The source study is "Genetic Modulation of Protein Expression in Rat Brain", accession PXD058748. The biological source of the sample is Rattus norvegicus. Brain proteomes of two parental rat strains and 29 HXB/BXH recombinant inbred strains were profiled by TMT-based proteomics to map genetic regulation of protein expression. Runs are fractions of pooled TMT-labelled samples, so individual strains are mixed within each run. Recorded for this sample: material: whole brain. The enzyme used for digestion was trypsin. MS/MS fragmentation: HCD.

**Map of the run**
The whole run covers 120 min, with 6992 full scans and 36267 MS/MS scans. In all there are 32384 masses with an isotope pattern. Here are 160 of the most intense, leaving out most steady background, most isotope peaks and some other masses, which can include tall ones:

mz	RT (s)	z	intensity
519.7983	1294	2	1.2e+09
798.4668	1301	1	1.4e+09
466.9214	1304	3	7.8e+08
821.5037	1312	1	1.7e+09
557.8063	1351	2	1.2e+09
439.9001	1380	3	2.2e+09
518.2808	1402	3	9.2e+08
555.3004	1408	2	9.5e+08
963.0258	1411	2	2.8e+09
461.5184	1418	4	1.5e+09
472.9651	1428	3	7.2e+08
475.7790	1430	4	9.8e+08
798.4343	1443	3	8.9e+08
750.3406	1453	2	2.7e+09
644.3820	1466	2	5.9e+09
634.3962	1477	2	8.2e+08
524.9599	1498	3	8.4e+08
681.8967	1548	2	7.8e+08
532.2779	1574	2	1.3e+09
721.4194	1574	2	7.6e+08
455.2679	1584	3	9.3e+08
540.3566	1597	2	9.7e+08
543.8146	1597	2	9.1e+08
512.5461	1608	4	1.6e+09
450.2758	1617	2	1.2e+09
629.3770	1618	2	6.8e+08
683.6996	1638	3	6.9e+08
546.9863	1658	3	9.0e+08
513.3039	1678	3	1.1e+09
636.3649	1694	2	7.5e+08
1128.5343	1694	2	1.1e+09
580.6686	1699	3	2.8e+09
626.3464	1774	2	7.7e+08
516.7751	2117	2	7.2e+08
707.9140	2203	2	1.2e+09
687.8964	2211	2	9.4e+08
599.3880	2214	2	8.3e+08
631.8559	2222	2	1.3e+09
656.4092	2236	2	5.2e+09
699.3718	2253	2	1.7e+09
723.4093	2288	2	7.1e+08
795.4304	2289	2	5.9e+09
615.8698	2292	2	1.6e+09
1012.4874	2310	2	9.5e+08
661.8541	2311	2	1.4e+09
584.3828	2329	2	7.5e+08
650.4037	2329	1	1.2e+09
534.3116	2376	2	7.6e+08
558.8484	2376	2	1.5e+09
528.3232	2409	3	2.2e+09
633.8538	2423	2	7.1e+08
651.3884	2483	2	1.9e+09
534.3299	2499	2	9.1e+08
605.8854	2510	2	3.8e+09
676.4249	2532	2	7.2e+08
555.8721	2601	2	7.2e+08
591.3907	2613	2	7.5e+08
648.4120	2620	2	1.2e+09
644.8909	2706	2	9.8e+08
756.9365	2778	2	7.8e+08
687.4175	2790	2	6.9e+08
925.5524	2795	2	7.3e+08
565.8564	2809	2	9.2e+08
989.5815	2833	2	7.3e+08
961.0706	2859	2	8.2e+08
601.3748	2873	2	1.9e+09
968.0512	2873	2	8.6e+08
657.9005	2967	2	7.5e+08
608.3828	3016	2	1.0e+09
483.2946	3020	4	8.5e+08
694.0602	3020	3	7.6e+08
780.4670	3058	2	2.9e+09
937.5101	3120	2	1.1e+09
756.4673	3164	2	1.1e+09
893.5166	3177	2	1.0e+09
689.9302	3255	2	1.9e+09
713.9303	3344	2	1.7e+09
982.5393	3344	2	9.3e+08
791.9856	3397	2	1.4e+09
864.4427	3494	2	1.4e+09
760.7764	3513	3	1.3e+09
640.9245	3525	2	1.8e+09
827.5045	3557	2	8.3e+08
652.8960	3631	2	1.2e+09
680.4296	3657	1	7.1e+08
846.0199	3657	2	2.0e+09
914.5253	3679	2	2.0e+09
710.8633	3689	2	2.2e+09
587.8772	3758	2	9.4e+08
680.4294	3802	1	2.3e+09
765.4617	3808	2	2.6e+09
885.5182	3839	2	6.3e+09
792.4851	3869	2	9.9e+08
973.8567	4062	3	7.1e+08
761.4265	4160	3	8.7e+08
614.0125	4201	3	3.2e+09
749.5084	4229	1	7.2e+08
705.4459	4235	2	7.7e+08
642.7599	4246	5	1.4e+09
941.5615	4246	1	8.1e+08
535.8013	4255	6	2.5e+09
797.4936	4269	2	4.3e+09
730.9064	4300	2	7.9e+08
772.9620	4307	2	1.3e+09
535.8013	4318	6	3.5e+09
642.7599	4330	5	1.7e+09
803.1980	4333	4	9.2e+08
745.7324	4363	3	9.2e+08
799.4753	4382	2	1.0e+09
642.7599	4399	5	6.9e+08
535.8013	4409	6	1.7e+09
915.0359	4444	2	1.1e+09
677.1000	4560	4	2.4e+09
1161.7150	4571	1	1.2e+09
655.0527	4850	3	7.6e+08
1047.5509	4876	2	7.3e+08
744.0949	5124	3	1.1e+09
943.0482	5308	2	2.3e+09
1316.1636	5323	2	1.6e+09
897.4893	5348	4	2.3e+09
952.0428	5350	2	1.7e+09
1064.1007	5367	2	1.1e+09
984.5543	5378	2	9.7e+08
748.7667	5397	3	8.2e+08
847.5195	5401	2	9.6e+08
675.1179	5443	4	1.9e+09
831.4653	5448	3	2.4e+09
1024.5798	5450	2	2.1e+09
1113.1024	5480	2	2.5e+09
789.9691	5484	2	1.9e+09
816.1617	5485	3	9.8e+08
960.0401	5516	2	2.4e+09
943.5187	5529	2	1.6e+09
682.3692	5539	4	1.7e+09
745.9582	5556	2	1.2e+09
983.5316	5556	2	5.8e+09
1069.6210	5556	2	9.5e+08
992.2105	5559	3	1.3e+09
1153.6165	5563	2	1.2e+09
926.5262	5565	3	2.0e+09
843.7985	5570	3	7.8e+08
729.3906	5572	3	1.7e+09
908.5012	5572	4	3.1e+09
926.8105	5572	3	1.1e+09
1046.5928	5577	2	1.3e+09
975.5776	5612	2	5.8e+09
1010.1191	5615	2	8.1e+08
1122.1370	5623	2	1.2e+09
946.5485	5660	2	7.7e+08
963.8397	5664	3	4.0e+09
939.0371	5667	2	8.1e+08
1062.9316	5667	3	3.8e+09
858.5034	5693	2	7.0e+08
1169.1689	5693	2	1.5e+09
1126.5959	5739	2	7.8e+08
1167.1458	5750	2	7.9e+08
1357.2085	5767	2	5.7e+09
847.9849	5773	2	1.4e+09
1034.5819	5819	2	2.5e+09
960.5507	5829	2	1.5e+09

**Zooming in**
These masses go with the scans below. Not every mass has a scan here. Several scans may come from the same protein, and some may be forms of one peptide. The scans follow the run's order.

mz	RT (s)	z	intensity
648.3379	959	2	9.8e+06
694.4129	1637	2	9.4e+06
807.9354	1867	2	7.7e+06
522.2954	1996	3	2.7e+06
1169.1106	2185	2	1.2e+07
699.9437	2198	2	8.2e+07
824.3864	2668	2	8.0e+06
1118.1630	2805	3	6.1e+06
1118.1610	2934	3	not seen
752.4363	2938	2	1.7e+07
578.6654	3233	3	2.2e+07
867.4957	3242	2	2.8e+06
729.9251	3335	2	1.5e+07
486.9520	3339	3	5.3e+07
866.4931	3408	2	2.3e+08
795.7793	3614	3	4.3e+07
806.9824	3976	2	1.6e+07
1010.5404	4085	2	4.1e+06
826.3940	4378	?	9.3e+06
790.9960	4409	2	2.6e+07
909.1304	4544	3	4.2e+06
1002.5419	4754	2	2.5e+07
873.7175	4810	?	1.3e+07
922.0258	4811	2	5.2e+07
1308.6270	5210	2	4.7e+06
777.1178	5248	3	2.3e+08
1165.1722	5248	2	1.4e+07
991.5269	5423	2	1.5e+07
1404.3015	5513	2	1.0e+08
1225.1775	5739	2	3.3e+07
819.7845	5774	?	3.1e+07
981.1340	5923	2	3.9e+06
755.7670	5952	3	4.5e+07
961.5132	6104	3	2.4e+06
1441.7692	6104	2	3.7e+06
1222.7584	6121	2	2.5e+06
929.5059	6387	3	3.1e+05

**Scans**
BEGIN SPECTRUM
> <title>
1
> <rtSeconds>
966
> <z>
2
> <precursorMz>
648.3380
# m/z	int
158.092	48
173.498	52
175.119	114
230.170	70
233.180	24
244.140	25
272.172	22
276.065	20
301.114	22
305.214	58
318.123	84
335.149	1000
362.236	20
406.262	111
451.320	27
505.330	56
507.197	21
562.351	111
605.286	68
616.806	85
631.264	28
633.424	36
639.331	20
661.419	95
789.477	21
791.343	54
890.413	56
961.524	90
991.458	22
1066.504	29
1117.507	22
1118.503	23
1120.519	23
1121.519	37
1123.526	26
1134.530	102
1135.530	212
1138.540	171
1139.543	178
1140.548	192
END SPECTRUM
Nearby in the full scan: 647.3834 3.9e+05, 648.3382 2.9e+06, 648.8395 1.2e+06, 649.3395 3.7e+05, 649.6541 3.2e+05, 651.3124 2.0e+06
Explained peaks:
175.119  y1
335.149  y2
507.197  y4
791.343  y7
890.413  y8
406.262  b1
505.330  b2
562.351  b3
661.419  b4
789.477  b5
961.524  b7
158.092  y1-NH3
318.123  y2-NH3
633.424  a4
639.331  parent-H2O(2+)
276.065  DC(+57.02) internal
301.114  QGD internal
305.214  tag ion
Possible sequences: {"(+304.21)-TVGVQGDC(+57.02)R": "confident"}
Protein: GMP synthase [glutamine-hydrolyzing] (Gmps, Q4V7C6)

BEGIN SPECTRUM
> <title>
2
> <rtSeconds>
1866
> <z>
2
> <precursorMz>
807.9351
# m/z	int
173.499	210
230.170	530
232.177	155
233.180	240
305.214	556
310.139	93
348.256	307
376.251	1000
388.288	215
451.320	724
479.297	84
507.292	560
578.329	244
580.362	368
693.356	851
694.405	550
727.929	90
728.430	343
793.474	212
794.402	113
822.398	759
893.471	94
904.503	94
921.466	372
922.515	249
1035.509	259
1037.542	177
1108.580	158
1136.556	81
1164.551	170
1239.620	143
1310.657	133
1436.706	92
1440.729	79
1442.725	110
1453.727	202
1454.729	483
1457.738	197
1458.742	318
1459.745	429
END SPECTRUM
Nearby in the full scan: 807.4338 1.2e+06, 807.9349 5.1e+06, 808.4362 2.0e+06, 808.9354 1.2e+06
Explained peaks:
451.320  y1
580.362  y2
694.405  y3
793.474  y4
922.515  y5
1037.542  y6
1108.580  y7
1239.620  y8
376.251  b1
507.292  b2
578.329  b3
693.356  b4
822.398  b5
921.466  b6
1035.509  b7
1164.551  b8
904.503  y5-H2O
348.256  a1
479.297  a2
794.402  a5
893.471  a6
1136.556  a8
305.214  tag ion
Possible sequences: {"(+304.21)-AMADEVNEK(+304.21)": "confident"}
Protein: Caveolin-1 (Cav1, P41350)

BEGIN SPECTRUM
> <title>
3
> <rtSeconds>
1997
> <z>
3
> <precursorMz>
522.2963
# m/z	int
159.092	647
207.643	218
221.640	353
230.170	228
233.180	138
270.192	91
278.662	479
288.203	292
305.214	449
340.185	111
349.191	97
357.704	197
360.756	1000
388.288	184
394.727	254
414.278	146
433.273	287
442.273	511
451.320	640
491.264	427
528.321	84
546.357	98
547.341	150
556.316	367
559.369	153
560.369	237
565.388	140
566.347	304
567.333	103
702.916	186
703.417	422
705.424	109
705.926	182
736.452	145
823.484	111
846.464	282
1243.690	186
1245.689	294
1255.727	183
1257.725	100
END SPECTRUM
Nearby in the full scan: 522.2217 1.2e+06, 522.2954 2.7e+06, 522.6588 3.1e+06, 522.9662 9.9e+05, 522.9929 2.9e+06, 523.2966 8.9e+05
Explained peaks:
451.320  y1
566.347  y2
736.452  y4
823.484  y5
442.273  b1
221.640  b1(2+)
556.316  b2
278.662  b2(2+)
491.264  b6-H2O(2+)
414.278  a1
528.321  a2
159.092  immonium W
305.214  tag ion
Possible sequences: {"(+304.21)-HNWSGLDK(+304.21)": "confident"}
Protein: Meiosis regulator for oocyte development (Mios, D3Z9C0)

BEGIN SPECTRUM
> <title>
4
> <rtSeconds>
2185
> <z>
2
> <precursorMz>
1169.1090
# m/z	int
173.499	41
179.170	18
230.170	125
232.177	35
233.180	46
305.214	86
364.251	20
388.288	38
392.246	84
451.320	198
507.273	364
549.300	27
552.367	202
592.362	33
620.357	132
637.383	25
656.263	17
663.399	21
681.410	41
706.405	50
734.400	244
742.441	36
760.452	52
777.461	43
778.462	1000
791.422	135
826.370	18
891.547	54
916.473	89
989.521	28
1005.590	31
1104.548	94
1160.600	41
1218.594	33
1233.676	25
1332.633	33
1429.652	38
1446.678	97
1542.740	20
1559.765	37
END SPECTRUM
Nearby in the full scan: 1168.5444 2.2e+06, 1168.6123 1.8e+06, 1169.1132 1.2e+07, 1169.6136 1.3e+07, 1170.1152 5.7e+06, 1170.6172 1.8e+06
Explained peaks:
451.320  y1
552.367  y2
681.410  y3
778.462  y4
891.547  y5
1005.590  y6
1233.676  y8
392.246  b1
507.273  b2
620.357  b3
734.400  b4
791.422  b5
989.521  b7
1104.548  b8
1218.594  b9
1332.633  b10
1446.678  b11
1559.765  b12
663.399  y3-H2O
760.452  y4-H2O
1429.652  b11-NH3
1542.740  b12-NH3
364.251  a1
592.362  a3
706.405  a4
1160.600  parent-NH3(2+)
656.263  PTDNNN internal
305.214  tag ion
Possible sequences: {"(+304.21)-SDLNGPTDNNNIPETK(+304.21)": "confident"}
Protein: Amyloid-beta A4 precursor protein-binding family A member 2 (Apba2, O35431)

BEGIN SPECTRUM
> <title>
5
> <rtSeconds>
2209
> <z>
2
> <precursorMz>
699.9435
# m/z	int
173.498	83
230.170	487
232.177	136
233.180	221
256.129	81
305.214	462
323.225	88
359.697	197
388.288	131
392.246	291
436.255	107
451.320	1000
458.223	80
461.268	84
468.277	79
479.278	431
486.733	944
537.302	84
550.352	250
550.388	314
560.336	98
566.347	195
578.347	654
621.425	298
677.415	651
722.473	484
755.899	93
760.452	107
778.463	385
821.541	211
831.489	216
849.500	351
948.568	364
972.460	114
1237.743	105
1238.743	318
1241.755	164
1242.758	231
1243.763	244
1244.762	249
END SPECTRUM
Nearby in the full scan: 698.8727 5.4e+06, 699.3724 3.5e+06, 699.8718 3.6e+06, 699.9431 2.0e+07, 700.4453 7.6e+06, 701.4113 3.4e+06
Explained peaks:
451.320  y1
550.388  y2
621.425  y3
722.473  y4
821.541  y5
392.246  b1
479.278  b2
578.347  b3
677.415  b4
778.463  b5
849.500  b6
948.568  b7
461.268  b2-H2O
560.336  b3-H2O
760.452  b5-H2O
831.489  b6-H2O
550.352  a3
305.214  tag ion
Possible sequences: {"(+304.21)-SSVVTAVK(+304.21)": "confident"}
Protein: Cullin-associated NEDD8-dissociated protein 1 (Cand1, P97536)

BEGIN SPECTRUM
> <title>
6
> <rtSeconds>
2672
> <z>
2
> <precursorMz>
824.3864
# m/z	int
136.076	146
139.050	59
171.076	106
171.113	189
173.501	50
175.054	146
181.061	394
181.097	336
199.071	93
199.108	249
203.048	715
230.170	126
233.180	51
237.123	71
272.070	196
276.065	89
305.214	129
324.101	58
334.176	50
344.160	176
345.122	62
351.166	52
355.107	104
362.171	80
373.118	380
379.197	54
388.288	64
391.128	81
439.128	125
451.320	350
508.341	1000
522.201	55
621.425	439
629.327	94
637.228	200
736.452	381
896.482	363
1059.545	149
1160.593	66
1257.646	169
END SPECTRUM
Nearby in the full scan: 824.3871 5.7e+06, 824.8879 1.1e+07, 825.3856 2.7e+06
Explained peaks:
451.320  y1
508.341  y2
621.425  y3
736.452  y4
896.482  y5
1059.545  y6
1160.593  y7
1257.646  y8
629.327  y8(2+)
203.048  b1
391.128  b3
272.070  b2-H2O
373.118  b3-H2O
175.054  a1
171.113  LG internal
181.097  TP-H2O internal
199.108  TP internal
276.065  C(+57.02)D internal
324.101  YC(+57.02) internal
344.160  PTY-H2O internal
362.171  PTY internal
439.128  YC(+57.02)D internal
522.201  PTYC(+57.02) internal
637.228  PTYC(+57.02)D internal
136.076  immonium Y
305.214  tag ion
Possible sequences: {"(+42.01)-C(+57.02)STPTYC(+57.02)DLGK(+304.21)": "confident"}
Protein: Non-selective voltage-gated ion channel VDAC3 (Vdac3, Q9R1Z0)

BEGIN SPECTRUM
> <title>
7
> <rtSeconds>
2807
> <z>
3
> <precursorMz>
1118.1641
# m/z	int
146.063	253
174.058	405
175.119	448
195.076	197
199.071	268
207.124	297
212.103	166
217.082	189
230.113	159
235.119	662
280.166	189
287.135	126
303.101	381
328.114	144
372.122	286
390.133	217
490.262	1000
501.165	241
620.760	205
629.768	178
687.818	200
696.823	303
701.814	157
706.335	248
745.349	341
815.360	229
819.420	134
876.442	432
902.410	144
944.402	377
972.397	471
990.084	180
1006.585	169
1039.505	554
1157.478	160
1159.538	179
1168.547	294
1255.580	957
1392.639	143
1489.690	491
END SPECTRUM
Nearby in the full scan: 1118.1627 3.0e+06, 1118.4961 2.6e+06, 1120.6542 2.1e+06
Explained peaks:
175.119  y1
490.262  y4
706.335  y6
819.420  y7
876.442  y8
1039.505  y9
1168.547  y10
1255.580  y11
1392.639  y12
696.823  y12(2+)
1489.690  y13
745.349  y13(2+)
902.410  y16(2+)
174.058  b1
303.101  b2
390.133  b3
1157.478  b20(2+)
287.135  y2-NH3
687.818  y12-H2O(2+)
372.122  b3-H2O
501.165  b4-H2O
972.397  b8-CH4SO
146.063  a1
199.071  ES-H2O internal
207.124  PH-CO internal
212.103  NP internal
217.082  ES internal
230.113  QT internal
235.119  PH internal
Possible sequences: {"(+42.01)-MESEQM(+15.99)LEGQTQVAENPHSEYGLTDSVER": "probable"}
Protein: Protein dpy-30 homolog (Dpy30, Q8K3E7)

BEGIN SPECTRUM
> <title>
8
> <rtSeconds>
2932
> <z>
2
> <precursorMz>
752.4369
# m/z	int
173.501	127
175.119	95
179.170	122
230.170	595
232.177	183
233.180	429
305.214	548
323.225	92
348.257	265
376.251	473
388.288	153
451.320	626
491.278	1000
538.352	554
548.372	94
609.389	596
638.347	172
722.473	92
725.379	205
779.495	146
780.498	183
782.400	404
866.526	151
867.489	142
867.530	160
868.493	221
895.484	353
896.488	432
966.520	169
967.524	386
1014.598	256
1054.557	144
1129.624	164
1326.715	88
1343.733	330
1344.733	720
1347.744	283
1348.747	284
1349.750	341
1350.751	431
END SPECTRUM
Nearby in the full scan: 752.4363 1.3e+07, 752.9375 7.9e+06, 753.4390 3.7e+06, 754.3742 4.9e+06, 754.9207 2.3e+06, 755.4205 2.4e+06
Explained peaks:
451.320  y1
538.352  y2
609.389  y3
722.473  y4
779.495  y5
866.526  y6
376.251  b1
491.278  b2
638.347  b3
725.379  b4
782.400  b5
895.484  b6
966.520  b7
348.257  a1
867.489  a6
305.214  tag ion
867.530  y6 13C
Possible sequences: {"(+304.21)-ADFSGIASK(+304.21)": "confident"}
Protein: Serpin B6 (Serpinb6a, A0ABK0LM84)

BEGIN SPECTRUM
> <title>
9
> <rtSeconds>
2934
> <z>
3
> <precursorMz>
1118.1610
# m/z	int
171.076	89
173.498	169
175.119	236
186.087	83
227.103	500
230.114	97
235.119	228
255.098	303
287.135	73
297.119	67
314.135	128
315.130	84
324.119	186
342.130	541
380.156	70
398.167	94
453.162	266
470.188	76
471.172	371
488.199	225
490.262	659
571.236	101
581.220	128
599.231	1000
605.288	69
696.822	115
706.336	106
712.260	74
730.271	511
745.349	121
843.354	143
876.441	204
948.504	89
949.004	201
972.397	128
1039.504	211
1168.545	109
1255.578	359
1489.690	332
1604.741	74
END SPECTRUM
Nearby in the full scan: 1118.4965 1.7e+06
The same precursor as scan 7, but 2 min later. Recurring here: that scan's y6, y8, y9, y10, y11, y12(2+), y13 and y13(2+).
Explained peaks:
175.119  y1
490.262  y4
605.288  y5
706.336  y6
876.441  y8
1039.504  y9
1168.545  y10
1255.578  y11
696.822  y12(2+)
1489.690  y13
745.349  y13(2+)
287.135  y2-NH3
730.271  b6-CH4SO
843.354  b7-CH4SO
972.397  b8-CH4SO
297.119  EGQ-H2O internal
315.130  EGQ internal
Possible sequences: {"(+42.01)-MESEQM(+15.99)LEGQTQVAENPHSEYGLTDSVER": "likely", "(+42.01)-M(+15.99)ESEQMLEGQTQVAENPHSEYGLTDSVER": "unlikely"}
Localization is not certain.
Protein: Protein dpy-30 homolog (Dpy30, Q8K3E7)

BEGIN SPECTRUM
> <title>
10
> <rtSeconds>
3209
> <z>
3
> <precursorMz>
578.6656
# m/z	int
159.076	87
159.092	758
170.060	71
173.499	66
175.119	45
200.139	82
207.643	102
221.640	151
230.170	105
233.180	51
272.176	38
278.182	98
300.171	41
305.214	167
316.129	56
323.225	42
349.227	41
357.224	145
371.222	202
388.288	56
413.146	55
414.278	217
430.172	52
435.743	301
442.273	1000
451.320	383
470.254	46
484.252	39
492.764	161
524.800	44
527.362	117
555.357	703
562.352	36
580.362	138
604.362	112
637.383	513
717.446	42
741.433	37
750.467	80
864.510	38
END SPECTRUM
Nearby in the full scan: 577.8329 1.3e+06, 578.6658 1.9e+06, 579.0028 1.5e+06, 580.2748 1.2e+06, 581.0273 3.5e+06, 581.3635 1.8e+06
Explained peaks:
451.320  y1
580.362  y2
637.383  y3
750.467  y4
864.510  y5
442.273  b1
221.640  b1(2+)
555.357  b2
278.182  b2(2+)
741.433  b3
371.222  b3(2+)
435.743  b4(2+)
492.764  b5(2+)
562.352  y2-H2O
484.252  b5-NH3(2+)
414.278  a1
527.362  a2
272.176  LW-CO internal
300.171  LW internal
316.129  WE internal
430.172  WEN internal
159.092  immonium W
305.214  tag ion
Possible sequences: {"(+304.21)-HLWENLGEK(+304.21)": "confident"}
Protein: Microtubule-actin cross-linking factor 1 (Macf1, D3ZHV2)

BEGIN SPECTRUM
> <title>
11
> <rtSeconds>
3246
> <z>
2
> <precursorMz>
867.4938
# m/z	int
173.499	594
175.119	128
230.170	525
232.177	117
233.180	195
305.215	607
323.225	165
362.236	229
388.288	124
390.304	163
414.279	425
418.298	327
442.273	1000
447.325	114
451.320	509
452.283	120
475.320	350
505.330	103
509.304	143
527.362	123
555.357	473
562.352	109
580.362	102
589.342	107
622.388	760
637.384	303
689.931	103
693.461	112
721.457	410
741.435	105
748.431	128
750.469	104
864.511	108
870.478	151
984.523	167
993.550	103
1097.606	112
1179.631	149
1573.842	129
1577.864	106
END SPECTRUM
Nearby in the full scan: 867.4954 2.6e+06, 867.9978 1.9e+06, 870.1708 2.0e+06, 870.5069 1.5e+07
The same neutral mass as scan 10, in a different charge state. Recurring here: scan 10's b1, b2, b3, y1, y2, y3, y4 and y5.
Explained peaks:
451.320  y1
580.362  y2
637.384  y3
750.469  y4
864.511  y5
993.550  y6
1179.631  y7
442.273  b1
555.357  b2
741.435  b3
870.478  b4
984.523  b5
1097.606  b6
562.352  y2-H2O
414.279  a1
527.362  a2
305.215  tag ion
Possible sequences: {"(+304.21)-HLWENLGEK(+304.21)": "confident"}
Protein: Microtubule-actin cross-linking factor 1 (Macf1, D3ZHV2)

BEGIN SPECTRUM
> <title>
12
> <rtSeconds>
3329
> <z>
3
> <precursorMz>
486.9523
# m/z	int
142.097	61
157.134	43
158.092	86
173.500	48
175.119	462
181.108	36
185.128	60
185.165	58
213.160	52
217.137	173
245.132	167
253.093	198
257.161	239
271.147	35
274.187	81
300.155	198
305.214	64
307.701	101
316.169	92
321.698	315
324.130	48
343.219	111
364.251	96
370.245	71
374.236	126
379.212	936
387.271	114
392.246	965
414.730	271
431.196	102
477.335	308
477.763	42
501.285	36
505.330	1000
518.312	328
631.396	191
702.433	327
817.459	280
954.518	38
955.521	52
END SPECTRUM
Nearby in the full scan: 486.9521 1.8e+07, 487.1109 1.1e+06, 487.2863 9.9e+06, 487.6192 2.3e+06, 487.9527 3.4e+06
Explained peaks:
175.119  y1
274.187  y2
387.271  y3
518.312  y4
631.396  y5
702.433  y6
817.459  y7
954.518  y8
477.763  y8(2+)
392.246  b1
505.330  b2
321.698  b3(2+)
379.212  b4(2+)
414.730  b5(2+)
158.092  y1-NH3
257.161  y2-NH3
370.245  y3-NH3
501.285  y4-NH3
364.251  a1
477.335  a2
157.134  AI-CO internal
185.128  AI internal
185.165  IV-CO internal
213.160  IV internal
217.137  IM-CO internal
245.132  IM internal
253.093  HD internal
300.155  DAI internal
316.169  AIM internal
324.130  HDA internal
431.196  DAIM internal
305.214  tag ion
Possible sequences: {"(+304.21)-SLHDAIMIVR": "confident"}
Protein: T-complex protein 1 subunit eta (Cct7, A0A8I6AR12)

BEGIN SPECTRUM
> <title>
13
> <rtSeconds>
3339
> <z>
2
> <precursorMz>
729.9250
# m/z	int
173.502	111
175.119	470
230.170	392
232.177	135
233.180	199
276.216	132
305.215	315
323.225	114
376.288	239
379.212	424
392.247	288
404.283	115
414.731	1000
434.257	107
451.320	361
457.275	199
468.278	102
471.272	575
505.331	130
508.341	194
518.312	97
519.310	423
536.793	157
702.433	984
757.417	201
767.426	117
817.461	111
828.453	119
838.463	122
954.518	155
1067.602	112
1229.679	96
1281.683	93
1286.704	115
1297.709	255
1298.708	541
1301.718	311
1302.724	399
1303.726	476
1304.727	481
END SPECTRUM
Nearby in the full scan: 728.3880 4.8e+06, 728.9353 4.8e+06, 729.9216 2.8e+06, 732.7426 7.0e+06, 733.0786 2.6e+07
Same neutral mass as scan 12, at another charge and at about the same time. Recurring here: scan 12's b1, b2, b5(2+), y1, y4, y6, y7 and y8.
Explained peaks:
175.119  y1
518.312  y4
702.433  y6
817.461  y7
954.518  y8
1067.602  y9
392.247  b1
505.331  b2
757.417  b4
828.453  b5
414.731  b5(2+)
471.272  b6(2+)
536.793  b7(2+)
305.215  tag ion
Possible sequences: {"(+304.21)-SLHDAIMIVR": "confident"}
Protein: T-complex protein 1 subunit eta (Cct7, A0A8I6AR12)

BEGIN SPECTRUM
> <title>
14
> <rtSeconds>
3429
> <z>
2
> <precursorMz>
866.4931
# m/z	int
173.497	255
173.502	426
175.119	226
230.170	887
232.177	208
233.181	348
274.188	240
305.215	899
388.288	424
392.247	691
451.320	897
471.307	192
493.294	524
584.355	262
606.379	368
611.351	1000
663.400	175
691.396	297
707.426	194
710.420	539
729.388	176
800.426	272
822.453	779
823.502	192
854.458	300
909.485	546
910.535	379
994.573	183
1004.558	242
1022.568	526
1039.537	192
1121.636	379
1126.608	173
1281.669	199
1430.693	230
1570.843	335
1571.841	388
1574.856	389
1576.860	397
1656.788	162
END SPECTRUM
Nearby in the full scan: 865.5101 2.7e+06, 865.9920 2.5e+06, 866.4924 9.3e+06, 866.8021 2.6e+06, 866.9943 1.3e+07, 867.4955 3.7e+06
Explained peaks:
451.320  y1
611.351  y2
710.420  y3
823.502  y4
910.535  y5
1126.608  y7
392.247  b1
493.294  b2
606.379  b3
707.426  b4
822.453  b5
909.485  b6
1022.568  b7
1121.636  b8
1281.669  b9
1004.558  b7-H2O
994.573  a7
305.215  tag ion
Possible sequences: {"(+304.21)-STLTDSLVC(+57.02)K(+304.21)": "confident"}
Protein: Elongation factor 2 (Eef2, P05197)

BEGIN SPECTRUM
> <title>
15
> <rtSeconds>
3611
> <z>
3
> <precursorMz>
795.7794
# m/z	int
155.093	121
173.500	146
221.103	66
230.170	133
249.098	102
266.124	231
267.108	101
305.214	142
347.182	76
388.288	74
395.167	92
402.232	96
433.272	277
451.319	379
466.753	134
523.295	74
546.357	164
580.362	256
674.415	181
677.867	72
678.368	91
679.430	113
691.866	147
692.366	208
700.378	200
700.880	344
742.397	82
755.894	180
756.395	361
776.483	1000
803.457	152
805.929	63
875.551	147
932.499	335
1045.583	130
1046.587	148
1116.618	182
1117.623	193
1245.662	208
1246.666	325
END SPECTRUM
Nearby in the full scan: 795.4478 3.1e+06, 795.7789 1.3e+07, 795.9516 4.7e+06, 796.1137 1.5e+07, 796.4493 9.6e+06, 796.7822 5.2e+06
Explained peaks:
451.319  y1
580.362  y2
679.430  y3
776.483  y4
875.551  y5
433.272  b1
546.357  b2
674.415  b3
803.457  b4
932.499  b5
1045.583  b6
1116.618  b7
1245.662  b8
691.866  b9(2+)
755.894  b10(2+)
249.098  EH-H2O internal
266.124  HQ internal
267.108  EH internal
395.167  EHQ internal
305.214  tag ion
692.366  b9(2+) 13C
1046.587  b6 13C
1117.623  b7 13C
Possible sequences: {"(+304.21)-QLQEELAEHQVPVEK(+304.21)": "confident"}
Protein: Microtubule-actin cross-linking factor 1 (Macf1, D3ZHV2)

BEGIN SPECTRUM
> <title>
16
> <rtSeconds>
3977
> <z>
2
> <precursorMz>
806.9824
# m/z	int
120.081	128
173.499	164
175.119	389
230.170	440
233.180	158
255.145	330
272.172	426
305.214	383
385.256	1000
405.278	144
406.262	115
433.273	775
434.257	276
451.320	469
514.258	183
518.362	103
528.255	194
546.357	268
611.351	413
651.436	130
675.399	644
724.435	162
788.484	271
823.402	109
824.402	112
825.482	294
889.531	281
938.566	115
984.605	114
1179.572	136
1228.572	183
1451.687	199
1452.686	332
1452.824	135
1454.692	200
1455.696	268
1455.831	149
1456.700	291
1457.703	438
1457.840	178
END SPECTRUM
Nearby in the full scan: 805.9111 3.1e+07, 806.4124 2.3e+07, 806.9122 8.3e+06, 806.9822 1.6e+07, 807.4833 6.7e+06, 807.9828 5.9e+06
Explained peaks:
451.320  y1
611.351  y2
724.435  y3
825.482  y4
938.566  y5
433.273  b1
546.357  b2
675.399  b3
788.484  b4
889.531  b5
984.605  b6-H2O
405.278  a1
518.362  a2
305.214  tag ion
Possible sequences: {"(+304.21)-QIEITIC(+57.02)K(+304.21)": "confident"}
Protein: Microtubule-actin cross-linking factor 1 (Macf1, D3ZHV2)

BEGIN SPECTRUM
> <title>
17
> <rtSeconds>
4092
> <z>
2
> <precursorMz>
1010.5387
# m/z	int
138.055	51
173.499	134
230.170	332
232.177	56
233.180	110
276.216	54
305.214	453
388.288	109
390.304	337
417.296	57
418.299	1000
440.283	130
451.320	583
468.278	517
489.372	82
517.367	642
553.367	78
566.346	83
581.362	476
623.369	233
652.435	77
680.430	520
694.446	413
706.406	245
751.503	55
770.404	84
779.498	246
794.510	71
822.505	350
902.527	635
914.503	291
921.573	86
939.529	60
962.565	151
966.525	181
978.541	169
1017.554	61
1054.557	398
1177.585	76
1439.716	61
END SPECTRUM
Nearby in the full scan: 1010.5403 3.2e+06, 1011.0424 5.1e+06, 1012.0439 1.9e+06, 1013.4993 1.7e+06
Explained peaks:
451.320  y1
566.346  y2
623.369  y3
770.404  y4
966.525  y6
418.299  b1
517.367  b2
680.430  b3
779.498  b4
939.529  b5
1054.557  b6
706.406  y4-CH4SO
902.527  y6-CH4SO
1017.554  y7-CH4SO
1177.585  y8-CH4SO
1439.716  y10-CH4SO
390.304  a1
489.372  a2
652.435  a3
751.503  a4
978.541  parent-CH4SO(2+)
305.214  tag ion
Possible sequences: {"(+304.21)-LVYVC(+57.02)DPVM(+15.99)GDK(+304.21)": "confident"}
Protein: Pyridoxal kinase (Pdxk, O35331)

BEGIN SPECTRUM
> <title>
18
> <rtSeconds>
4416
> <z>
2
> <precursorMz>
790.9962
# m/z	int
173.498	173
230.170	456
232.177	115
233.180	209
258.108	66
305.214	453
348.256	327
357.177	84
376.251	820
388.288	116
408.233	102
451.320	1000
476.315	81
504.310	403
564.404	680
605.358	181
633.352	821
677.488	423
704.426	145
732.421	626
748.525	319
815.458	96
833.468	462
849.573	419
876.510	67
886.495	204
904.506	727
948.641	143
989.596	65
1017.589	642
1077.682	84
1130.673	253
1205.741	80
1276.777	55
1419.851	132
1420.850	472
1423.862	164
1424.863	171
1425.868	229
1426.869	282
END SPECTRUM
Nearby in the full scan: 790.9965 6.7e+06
Explained peaks:
451.320  y1
564.404  y2
677.488  y3
748.525  y4
849.573  y5
948.641  y6
1077.682  y7
1205.741  y8
376.251  b1
504.310  b2
633.352  b3
732.421  b4
833.468  b5
904.506  b6
1017.589  b7
1130.673  b8
815.458  b5-H2O
886.495  b6-H2O
348.256  a1
476.315  a2
605.358  a3
704.426  a4
876.510  a6
989.596  a7
258.108  QE internal
357.177  QEV internal
305.214  tag ion
Possible sequences: {"(+304.21)-AQEVTALLK(+304.21)": "confident"}
Protein: Spectrin beta chain (LOC314251, A6HCB4)

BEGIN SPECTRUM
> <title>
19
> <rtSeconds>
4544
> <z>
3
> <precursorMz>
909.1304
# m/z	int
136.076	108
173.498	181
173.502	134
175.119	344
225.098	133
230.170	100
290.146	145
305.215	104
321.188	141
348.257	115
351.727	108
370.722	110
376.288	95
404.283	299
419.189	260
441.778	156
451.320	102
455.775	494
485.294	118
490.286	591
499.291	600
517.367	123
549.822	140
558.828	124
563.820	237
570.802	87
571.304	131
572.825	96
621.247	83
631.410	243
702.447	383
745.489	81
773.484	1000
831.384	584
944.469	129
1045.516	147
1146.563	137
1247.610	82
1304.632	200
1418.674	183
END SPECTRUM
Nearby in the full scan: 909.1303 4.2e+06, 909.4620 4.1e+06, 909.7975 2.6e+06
Explained peaks:
175.119  y1
290.146  y2
419.189  y3
621.247  y5
831.384  y7
944.469  y8
1045.516  y9
1146.563  y10
1247.610  y11
1304.632  y12
1418.674  y13
404.283  b1
517.367  b2
631.410  b3
702.447  b4
773.484  b5
455.775  b6(2+)
499.291  b7(2+)
572.825  b8(2+)
490.286  b7-H2O(2+)
563.820  b8-H2O(2+)
376.288  a1
745.489  a5
225.098  HS internal
136.076  immonium Y
305.215  tag ion
Possible sequences: {"(+304.21)-VINAAHSFYNGTTTLPISDEDR": "confident"}
Protein: GMP synthase [glutamine-hydrolyzing] (Gmps, Q4V7C6)

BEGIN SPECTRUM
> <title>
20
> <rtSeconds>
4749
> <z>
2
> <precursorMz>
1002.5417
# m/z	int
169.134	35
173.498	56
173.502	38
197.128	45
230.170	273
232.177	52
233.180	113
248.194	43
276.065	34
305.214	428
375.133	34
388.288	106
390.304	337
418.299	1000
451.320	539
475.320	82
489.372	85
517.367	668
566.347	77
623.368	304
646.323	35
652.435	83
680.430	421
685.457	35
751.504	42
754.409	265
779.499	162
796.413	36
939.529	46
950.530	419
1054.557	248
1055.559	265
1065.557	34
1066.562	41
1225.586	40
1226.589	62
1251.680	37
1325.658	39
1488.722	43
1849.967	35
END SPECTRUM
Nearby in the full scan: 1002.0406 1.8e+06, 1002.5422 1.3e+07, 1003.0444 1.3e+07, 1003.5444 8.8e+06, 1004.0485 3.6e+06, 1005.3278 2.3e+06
Compared with scan 17, this peptide measures about 15.99 Da lighter. The peaks in common include that scan's b2, b3, b4, b5, b6, y1, y2 and y3. Moved by the same mass: scan 17's y4 to 754.409, y6 to 950.530.
Explained peaks:
451.320  y1
566.347  y2
623.368  y3
754.409  y4
950.530  y6
1065.557  y7
1225.586  y8
418.299  b1
517.367  b2
680.430  b3
779.499  b4
939.529  b5
1054.557  b6
390.304  a1
489.372  a2
652.435  a3
751.504  a4
169.134  PV-CO internal
197.128  PV internal
276.065  C(+57.02)D internal
375.133  VC(+57.02)D internal
305.214  tag ion
1055.559  b6 13C
1066.562  y7 13C
Possible sequences: {"(+304.21)-LVYVC(+57.02)DPVMGDK(+304.21)": "confident"}
Protein: Pyridoxal kinase (Pdxk, O35331)

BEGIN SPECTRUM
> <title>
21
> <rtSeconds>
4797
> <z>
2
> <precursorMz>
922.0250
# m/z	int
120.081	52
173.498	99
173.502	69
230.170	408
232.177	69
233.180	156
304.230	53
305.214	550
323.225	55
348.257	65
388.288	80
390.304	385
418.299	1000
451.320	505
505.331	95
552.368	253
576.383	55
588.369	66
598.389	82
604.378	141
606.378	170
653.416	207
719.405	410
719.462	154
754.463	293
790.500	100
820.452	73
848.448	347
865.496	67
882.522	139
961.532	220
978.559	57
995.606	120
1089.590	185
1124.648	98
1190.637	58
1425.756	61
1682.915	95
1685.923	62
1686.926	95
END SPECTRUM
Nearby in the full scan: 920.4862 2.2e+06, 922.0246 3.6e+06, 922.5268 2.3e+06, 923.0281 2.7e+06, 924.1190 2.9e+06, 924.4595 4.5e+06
Explained peaks:
451.320  y1
552.368  y2
653.416  y3
754.463  y4
882.522  y5
995.606  y6
1124.648  y7
1425.756  y9
418.299  b1
604.378  b2
719.405  b3
848.448  b4
961.532  b5
1089.590  b6
1190.637  b7
865.496  y5-NH3
390.304  a1
576.383  a2
820.452  a4
305.214  tag ion
Possible sequences: {"(+304.21)-LWDELQTTTK(+304.21)": "confident"}
Protein: Spectrin beta chain (LOC314251, A6HCB4)

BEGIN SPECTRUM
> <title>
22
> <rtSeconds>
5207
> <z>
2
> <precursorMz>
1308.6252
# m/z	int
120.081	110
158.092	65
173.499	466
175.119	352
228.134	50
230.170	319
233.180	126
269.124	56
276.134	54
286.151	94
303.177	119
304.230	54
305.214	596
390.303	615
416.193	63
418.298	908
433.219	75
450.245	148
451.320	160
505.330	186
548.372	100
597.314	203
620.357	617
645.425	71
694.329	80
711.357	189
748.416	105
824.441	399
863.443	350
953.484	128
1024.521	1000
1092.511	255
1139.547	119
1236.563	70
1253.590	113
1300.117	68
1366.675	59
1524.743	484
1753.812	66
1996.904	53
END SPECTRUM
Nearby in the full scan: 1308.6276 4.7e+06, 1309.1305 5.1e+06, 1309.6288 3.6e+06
Explained peaks:
175.119  y1
303.177  y2
450.245  y3
597.314  y4
711.357  y5
824.441  y6
953.484  y7
1024.521  y8
1139.547  y9
1253.590  y10
1366.675  y11
1524.743  y13
1753.812  y15
1996.904  y17
418.298  b1
505.330  b2
620.357  b3
748.416  b4
863.443  b5
1092.511  b7
158.092  y1-NH3
286.151  y2-NH3
433.219  y3-NH3
694.329  y5-NH3
1236.563  y10-NH3
390.303  a1
1300.117  parent-NH3(2+)
228.134  LN internal
276.134  FQ internal
120.081  immonium F
305.214  tag ion
Possible sequences: {"(+304.21)-ISDQDNDGTLNDAELNFFQR": "confident"}
Protein: Mitochondrial Rho GTPase (Rhot1, A1L1L6)

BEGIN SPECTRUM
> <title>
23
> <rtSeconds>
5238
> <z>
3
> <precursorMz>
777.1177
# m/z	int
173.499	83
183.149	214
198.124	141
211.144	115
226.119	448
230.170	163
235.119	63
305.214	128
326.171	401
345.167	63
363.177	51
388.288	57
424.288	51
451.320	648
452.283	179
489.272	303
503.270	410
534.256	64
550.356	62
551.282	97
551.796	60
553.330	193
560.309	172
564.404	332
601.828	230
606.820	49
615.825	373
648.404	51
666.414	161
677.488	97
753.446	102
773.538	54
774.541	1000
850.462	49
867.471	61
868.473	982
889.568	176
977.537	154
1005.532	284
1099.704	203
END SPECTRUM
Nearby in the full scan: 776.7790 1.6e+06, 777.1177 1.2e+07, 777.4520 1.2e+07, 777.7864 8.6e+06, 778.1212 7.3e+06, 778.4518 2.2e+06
Explained peaks:
451.320  y1
564.404  y2
677.488  y3
774.541  y4
889.568  y5
1099.704  y7
550.356  y7(2+)
452.283  b1
553.330  b2
666.414  b3
753.446  b4
868.473  b5
1005.532  b6
503.270  b6(2+)
551.796  b7(2+)
615.825  b8(2+)
648.404  b3-H2O
850.462  b5-H2O
606.820  b8-H2O(2+)
424.288  a1
977.537  a6
183.149  PI-CO internal
198.124  PQ-CO internal
211.144  PI internal
226.119  PQ internal
235.119  HP internal
326.171  PID internal
363.177  HPQ internal
551.282  PQPID internal
305.214  tag ion
Possible sequences: {"(+304.21)-FTISDHPQPIDPLLK(+304.21)": "confident"}
Protein: Cullin-associated NEDD8-dissociated protein 1 (Cand1, P97536)

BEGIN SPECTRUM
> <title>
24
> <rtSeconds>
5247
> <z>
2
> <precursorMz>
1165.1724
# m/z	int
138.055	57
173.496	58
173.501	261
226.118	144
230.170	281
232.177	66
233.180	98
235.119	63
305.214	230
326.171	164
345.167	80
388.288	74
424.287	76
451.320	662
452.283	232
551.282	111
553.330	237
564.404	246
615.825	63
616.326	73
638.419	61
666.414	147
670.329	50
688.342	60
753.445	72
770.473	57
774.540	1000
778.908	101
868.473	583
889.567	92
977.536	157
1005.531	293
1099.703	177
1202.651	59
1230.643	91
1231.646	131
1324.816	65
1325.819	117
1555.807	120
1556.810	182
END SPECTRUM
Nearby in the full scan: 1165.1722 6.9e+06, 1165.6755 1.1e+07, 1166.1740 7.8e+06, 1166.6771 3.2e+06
The same neutral mass as scan 23, at another charge and at about the same time. Recurring here: that scan's b5, b6, b8(2+), y1, y2, y4, y5 and y7.
Explained peaks:
451.320  y1
564.404  y2
774.540  y4
889.567  y5
1099.703  y7
1324.816  y9
452.283  b1
553.330  b2
666.414  b3
753.445  b4
868.473  b5
1005.531  b6
1230.643  b8
615.825  b8(2+)
1555.807  b11
424.287  a1
638.419  a3
977.536  a6
1202.651  a8
226.118  PQ internal
235.119  HP internal
326.171  PID internal
551.282  PQPID internal
305.214  tag ion
616.326  b8(2+) 13C
1231.646  b8 13C
1556.810  b11 13C
Possible sequences: {"(+304.21)-FTISDHPQPIDPLLK(+304.21)": "confident"}
Protein: Cullin-associated NEDD8-dissociated protein 1 (Cand1, P97536)

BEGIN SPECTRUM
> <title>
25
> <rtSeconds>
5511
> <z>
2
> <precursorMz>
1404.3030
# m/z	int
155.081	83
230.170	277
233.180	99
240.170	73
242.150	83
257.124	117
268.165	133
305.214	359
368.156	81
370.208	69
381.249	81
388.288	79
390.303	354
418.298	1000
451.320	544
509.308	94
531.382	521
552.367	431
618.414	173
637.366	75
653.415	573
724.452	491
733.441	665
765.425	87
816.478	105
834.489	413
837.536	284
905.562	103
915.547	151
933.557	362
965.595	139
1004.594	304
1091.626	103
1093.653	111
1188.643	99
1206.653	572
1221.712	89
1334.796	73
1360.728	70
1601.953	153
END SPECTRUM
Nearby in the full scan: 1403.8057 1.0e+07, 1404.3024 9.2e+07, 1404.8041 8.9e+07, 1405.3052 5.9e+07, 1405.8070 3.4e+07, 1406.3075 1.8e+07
Explained peaks:
451.320  y1
552.367  y2
653.415  y3
724.452  y4
837.536  y5
965.595  y6
1093.653  y7
1221.712  y8
1334.796  y9
1601.953  y12
418.298  b1
531.382  b2
618.414  b3
733.441  b4
834.489  b5
933.557  b6
1004.594  b7
1091.626  b8
1206.653  b9
1360.728  b11
816.478  b5-H2O
915.547  b6-H2O
1188.643  b9-H2O
390.303  a1
905.562  a6
155.081  PG internal
242.150  LQ internal
257.124  QQ internal
268.165  PGI internal
370.208  LQQ internal
381.249  PGIL internal
509.308  PGILQ internal
637.366  PGILQQ internal
305.214  tag ion
Possible sequences: {"(+304.21)-LLSDTVASDPGILQQQLATTK(+304.21)": "confident"}
Protein: Microtubule-actin cross-linking factor 1 (Macf1, D3ZHV2)

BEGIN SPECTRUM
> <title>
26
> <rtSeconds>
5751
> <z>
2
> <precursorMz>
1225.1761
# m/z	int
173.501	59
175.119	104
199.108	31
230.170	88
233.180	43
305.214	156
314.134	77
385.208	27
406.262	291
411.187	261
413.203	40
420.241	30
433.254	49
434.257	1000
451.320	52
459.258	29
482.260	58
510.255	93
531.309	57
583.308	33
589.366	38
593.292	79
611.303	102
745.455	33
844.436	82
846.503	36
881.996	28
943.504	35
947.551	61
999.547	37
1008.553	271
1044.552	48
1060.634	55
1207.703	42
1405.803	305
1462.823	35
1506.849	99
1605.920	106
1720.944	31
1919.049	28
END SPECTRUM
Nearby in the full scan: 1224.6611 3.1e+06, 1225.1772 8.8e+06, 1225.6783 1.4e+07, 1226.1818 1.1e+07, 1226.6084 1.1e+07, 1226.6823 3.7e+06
Explained peaks:
175.119  y1
589.366  y5
745.455  y7
846.503  y8
947.551  y9
1060.634  y10
1207.703  y11
1405.803  y13
1506.849  y14
1605.920  y15
1720.944  y16
1919.049  y18
1008.553  y19(2+)
434.257  b1
531.309  b2
844.436  b5
943.504  b6
1044.552  b7
459.258  y4-NH3
999.547  y19-H2O(2+)
406.262  a1
199.108  PT internal
314.134  PTD internal
411.187  PPTD internal
413.203  PTDV internal
510.255  PPTDV internal
611.303  PPTDVT internal
305.214  tag ion
Possible sequences: {"(+304.21)-EPPTDVTPTFLTTGVLSTLR": "confident"}
Protein: GMP synthase [glutamine-hydrolyzing] (Gmps, Q4V7C6)

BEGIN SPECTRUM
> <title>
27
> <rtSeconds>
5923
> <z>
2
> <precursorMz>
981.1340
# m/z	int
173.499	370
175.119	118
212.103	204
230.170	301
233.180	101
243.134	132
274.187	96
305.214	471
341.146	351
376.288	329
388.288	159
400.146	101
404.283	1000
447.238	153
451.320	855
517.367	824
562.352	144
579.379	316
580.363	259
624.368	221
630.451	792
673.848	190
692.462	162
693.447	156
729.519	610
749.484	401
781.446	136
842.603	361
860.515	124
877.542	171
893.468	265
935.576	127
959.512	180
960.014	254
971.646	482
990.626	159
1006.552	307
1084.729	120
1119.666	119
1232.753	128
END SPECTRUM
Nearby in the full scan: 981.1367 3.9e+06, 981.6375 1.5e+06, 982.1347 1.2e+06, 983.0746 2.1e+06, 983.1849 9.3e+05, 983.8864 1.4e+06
Explained peaks:
451.320  y1
579.379  y2
692.462  y3
749.484  y4
877.542  y5
990.626  y6
1119.666  y7
1232.753  y8
404.283  b1
517.367  b2
630.451  b3
729.519  b4
842.603  b5
971.646  b6
1084.729  b7
562.352  y2-NH3
860.515  y5-NH3
376.288  a1
243.134  LE internal
305.214  tag ion
Possible sequences: {"(+304.21)-VLLVLELQGLQK(+304.21)": "confident"}
Protein: Glucosidase II alpha subunit (Ganab, D3ZAN3)

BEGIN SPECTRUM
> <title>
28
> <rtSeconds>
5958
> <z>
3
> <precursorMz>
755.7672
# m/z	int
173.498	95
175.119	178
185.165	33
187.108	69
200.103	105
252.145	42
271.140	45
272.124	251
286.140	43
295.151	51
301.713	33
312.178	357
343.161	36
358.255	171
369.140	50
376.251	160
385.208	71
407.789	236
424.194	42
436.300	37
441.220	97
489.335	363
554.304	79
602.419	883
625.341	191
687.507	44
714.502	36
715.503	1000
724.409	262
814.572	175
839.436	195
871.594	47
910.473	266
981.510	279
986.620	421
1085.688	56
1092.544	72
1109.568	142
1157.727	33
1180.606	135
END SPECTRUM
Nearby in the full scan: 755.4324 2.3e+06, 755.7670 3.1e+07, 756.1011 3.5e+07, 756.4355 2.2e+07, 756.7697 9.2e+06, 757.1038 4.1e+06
Explained peaks:
175.119  y1
312.178  y2
441.220  y3
554.304  y4
625.341  y5
724.409  y6
839.436  y7
910.473  y8
981.510  y9
1109.568  y10
1180.606  y11
376.251  b1
489.335  b2
602.419  b3
715.503  b4
814.572  b5
871.594  b6
986.620  b7
1085.688  b8
295.151  y2-NH3
424.194  y3-NH3
1092.544  y10-NH3
687.507  a4
200.103  AQ internal
271.140  AQA internal
272.124  VGD internal
286.140  DVA internal
343.161  GDVA internal
385.208  LVGD internal
Possible sequences: {"(+304.21)-ALLLVGDVAQAADVAIEHR": "confident"}
Protein: Vacuolar protein sorting-associated protein 16 homolog (Vps16, A6HQ90)

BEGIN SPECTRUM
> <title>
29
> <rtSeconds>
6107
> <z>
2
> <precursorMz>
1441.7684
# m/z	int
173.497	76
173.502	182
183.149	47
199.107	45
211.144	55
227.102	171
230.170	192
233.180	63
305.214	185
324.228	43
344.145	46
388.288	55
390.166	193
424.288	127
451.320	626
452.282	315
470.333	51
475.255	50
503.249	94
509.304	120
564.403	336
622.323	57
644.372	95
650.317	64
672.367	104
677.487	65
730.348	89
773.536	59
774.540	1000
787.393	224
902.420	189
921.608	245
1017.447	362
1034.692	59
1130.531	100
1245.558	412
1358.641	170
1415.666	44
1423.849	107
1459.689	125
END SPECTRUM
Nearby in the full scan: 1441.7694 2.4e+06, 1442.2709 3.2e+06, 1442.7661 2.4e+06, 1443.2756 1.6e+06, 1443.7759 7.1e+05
Explained peaks:
451.320  y1
564.403  y2
677.487  y3
774.540  y4
921.608  y5
1034.692  y6
1423.849  y9
452.282  b1
509.304  b2
672.367  b3
787.393  b4
902.420  b5
1017.447  b6
1130.531  b7
1245.558  b8
1358.641  b9
1459.689  b10
424.288  a1
644.372  a3
183.149  PL-CO internal
199.107  TP internal
211.144  PL internal
227.102  PE internal
324.228  PLL internal
344.145  DDL internal
390.166  PEY internal
503.249  PEYL internal
650.317  PEYLF internal
305.214  tag ion
Possible sequences: {"(+304.21)-FGYDDDLDLTPEYLFPLLK(+304.21)": "confident"}
Protein: Mitochondrial Rho GTPase (Rhot1, A1L1L6)

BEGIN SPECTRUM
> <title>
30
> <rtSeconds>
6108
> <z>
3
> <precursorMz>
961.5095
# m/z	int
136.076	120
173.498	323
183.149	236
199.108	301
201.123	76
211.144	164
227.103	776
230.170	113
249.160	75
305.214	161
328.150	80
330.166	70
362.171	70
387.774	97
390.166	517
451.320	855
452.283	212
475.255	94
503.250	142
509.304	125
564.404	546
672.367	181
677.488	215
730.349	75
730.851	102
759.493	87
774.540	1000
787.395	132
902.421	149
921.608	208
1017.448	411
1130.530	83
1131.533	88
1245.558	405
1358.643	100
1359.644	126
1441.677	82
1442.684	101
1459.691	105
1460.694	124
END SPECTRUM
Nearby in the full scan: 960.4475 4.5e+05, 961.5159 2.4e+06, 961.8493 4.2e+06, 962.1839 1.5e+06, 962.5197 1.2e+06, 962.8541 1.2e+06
Same neutral mass as scan 29, in a different charge state and at about the same time. Shared peaks include scan 29's b8, b9, b10, y1, y2, y3, y4 and y5.
Explained peaks:
451.320  y1
564.404  y2
677.488  y3
774.540  y4
387.774  y4(2+)
921.608  y5
452.283  b1
509.304  b2
672.367  b3
787.395  b4
902.421  b5
1017.448  b6
1130.530  b7
1245.558  b8
1358.643  b9
1459.691  b10
1441.677  b10-H2O
183.149  PL-CO internal
199.108  TP internal
211.144  PL internal
227.103  PE internal
328.150  TPE internal
330.166  DLT internal
390.166  PEY internal
503.250  PEYL internal
136.076  immonium Y
305.214  tag ion
1131.533  b7 13C
1359.644  b9 13C
1442.684  b10-H2O 13C
1460.694  b10 13C
Possible sequences: {"(+304.21)-FGYDDDLDLTPEYLFPLLK(+304.21)": "probable"}
Protein: Mitochondrial Rho GTPase (Rhot1, A1L1L6)

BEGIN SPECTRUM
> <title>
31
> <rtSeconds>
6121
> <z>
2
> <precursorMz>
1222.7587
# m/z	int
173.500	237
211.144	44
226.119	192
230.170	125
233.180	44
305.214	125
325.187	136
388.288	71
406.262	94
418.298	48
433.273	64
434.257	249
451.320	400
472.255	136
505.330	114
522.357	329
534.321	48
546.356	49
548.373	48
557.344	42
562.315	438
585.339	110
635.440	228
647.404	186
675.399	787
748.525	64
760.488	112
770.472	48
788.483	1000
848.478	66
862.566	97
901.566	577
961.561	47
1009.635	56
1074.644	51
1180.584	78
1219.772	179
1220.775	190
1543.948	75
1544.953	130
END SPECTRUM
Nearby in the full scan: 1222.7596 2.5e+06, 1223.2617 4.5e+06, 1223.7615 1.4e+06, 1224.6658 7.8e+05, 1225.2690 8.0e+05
Explained peaks:
451.320  y1
522.357  y2
635.440  y3
748.525  y4
862.566  y5
1009.635  y6
1219.772  y8
1543.948  y11
434.257  b1
562.315  b2
675.399  b3
788.483  b4
901.566  b5
505.330  y2-NH3
770.472  b4-H2O
406.262  a1
534.321  a2
647.404  a3
760.488  a4
211.144  IP internal
226.119  PQ internal
325.187  PQV internal
472.255  PLFN internal
585.339  PLFNI internal
305.214  tag ion
1220.775  y8 13C
1544.953  y11 13C
Possible sequences: {"(+304.21)-EQLIIPQVPLFNILAK(+304.21)": "confident"}
Protein: Ubiquitin carboxyl-terminal hydrolase 39 (Usp39, A6IAA2)

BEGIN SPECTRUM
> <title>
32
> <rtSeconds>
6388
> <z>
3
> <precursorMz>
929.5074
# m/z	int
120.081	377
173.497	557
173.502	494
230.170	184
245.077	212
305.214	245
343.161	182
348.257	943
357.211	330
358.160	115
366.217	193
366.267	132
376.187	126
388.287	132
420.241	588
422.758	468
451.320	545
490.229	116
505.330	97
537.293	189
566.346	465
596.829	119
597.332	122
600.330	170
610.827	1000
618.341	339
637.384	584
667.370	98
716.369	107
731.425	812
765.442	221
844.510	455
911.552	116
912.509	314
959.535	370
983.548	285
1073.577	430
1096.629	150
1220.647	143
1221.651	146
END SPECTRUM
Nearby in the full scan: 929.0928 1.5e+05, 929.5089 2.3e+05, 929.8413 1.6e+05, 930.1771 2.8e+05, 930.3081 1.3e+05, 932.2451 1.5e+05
Explained peaks:
451.320  y1
566.346  y2
637.384  y3
765.442  y4
912.509  y5
983.548  y6
1096.629  y7
420.241  b1
618.341  b3
731.425  b4
844.510  b5
959.535  b6
1073.577  b7
1220.647  b8
600.330  b3-H2O
245.077  DE internal
343.161  LDN internal
358.160  LDE internal
376.187  FLD internal
490.229  LDNF internal
120.081  immonium F
305.214  tag ion
1221.651  b8 13C
Possible sequences: {"(+304.21)-DPTLLDNFLDEIIAFQADK(+304.21)": "confident"}
Protein: Symplekin scaffold protein (Sympk, A0A0G2K1E5)

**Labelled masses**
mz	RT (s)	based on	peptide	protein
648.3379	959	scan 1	(+304.21)-TVGVQGDC(+57.02)R	Gmps
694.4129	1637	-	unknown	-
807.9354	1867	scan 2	(+304.21)-AMADEVNEK(+304.21)	Cav1
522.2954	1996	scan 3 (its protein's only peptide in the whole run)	(+304.21)-HNWSGLDK(+304.21)	Mios (rests on one peptide)
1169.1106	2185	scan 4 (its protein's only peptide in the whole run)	(+304.21)-SDLNGPTDNNNIPETK(+304.21)	Apba2 (rests on one peptide)
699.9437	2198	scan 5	(+304.21)-SSVVTAVK(+304.21)	Cand1
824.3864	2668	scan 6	(+42.01)-C(+57.02)STPTYC(+57.02)DLGK(+304.21)	Vdac3
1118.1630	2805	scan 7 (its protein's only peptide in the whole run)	(+42.01)-MESEQM(+15.99)LEGQTQVAENPHSEYGLTDSVER	Dpy30 (rests on one peptide)
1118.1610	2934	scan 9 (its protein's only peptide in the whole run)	(+42.01)-MESEQM(+15.99)LEGQTQVAENPHSEYGLTDSVER (site uncertain)	Dpy30 (rests on one peptide)
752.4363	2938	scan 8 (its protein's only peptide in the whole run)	(+304.21)-ADFSGIASK(+304.21)	Serpinb6a (rests on one peptide)
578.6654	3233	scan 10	(+304.21)-HLWENLGEK(+304.21)	Macf1
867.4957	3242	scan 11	(+304.21)-HLWENLGEK(+304.21)	Macf1
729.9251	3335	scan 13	(+304.21)-SLHDAIMIVR	Cct7
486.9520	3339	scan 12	(+304.21)-SLHDAIMIVR	Cct7
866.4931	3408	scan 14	(+304.21)-STLTDSLVC(+57.02)K(+304.21)	Eef2
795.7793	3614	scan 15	(+304.21)-QLQEELAEHQVPVEK(+304.21)	Macf1
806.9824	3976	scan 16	(+304.21)-QIEITIC(+57.02)K(+304.21)	Macf1
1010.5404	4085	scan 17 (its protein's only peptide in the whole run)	(+304.21)-LVYVC(+57.02)DPVM(+15.99)GDK(+304.21)	Pdxk (rests on one peptide)
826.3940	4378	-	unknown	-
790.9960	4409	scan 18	(+304.21)-AQEVTALLK(+304.21)	Spectrin beta chain (A6HCB4)
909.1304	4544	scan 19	(+304.21)-VINAAHSFYNGTTTLPISDEDR	Gmps
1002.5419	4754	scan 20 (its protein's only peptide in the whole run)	(+304.21)-LVYVC(+57.02)DPVMGDK(+304.21)	Pdxk (rests on one peptide)
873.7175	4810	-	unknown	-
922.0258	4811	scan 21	(+304.21)-LWDELQTTTK(+304.21)	Spectrin beta chain (A6HCB4)
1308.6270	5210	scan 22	(+304.21)-ISDQDNDGTLNDAELNFFQR	Rhot1
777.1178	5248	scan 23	(+304.21)-FTISDHPQPIDPLLK(+304.21)	Cand1
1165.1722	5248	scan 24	(+304.21)-FTISDHPQPIDPLLK(+304.21)	Cand1
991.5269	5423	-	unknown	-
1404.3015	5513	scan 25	(+304.21)-LLSDTVASDPGILQQQLATTK(+304.21)	Macf1
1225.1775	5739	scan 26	(+304.21)-EPPTDVTPTFLTTGVLSTLR	Gmps
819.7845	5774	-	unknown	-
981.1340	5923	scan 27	(+304.21)-VLLVLELQGLQK(+304.21)	Ganab
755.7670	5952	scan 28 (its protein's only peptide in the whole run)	(+304.21)-ALLLVGDVAQAADVAIEHR	Vps16 (rests on one peptide)
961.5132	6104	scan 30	(+304.21)-FGYDDDLDLTPEYLFPLLK(+304.21)	Rhot1
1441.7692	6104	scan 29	(+304.21)-FGYDDDLDLTPEYLFPLLK(+304.21)	Rhot1
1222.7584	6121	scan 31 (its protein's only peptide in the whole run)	(+304.21)-EQLIIPQVPLFNILAK(+304.21)	Usp39 (rests on one peptide)
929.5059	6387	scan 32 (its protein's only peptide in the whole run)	(+304.21)-DPTLLDNFLDEIIAFQADK(+304.21)	Sympk (rests on one peptide)

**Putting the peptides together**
- Scans 1, 19 and 26: 3 peptides of GMP synthase [glutamine-hydrolyzing] (Gmps, Q4V7C6). These scans cover residues 296-317, 516-524 and 570-589 of its 693 residues.
- Scans 5, 23 and 24: 2 peptides of Cullin-associated NEDD8-dissociated protein 1 (Cand1, P97536). These scans cover residues 983-1005 of its 1230 residues.
- Scans 10, 11, 15, 16 and 25: 4 peptides of Microtubule-actin cross-linking factor 1 (Macf1, D3ZHV2). These scans cover residues 881-888, 1958-1993 and 4244-4252 of its 5430 residues.
- Scans 18 and 21: 2 peptides of Spectrin beta chain (LOC314251, A6HCB4). These scans cover residues 1263-1271 and 1360-1369 of its 2347 residues.
- Scans 22, 29 and 30: 2 peptides of Mitochondrial Rho GTPase (Rhot1, A1L1L6). These scans cover residues 208-227 and 287-305 of its 631 residues.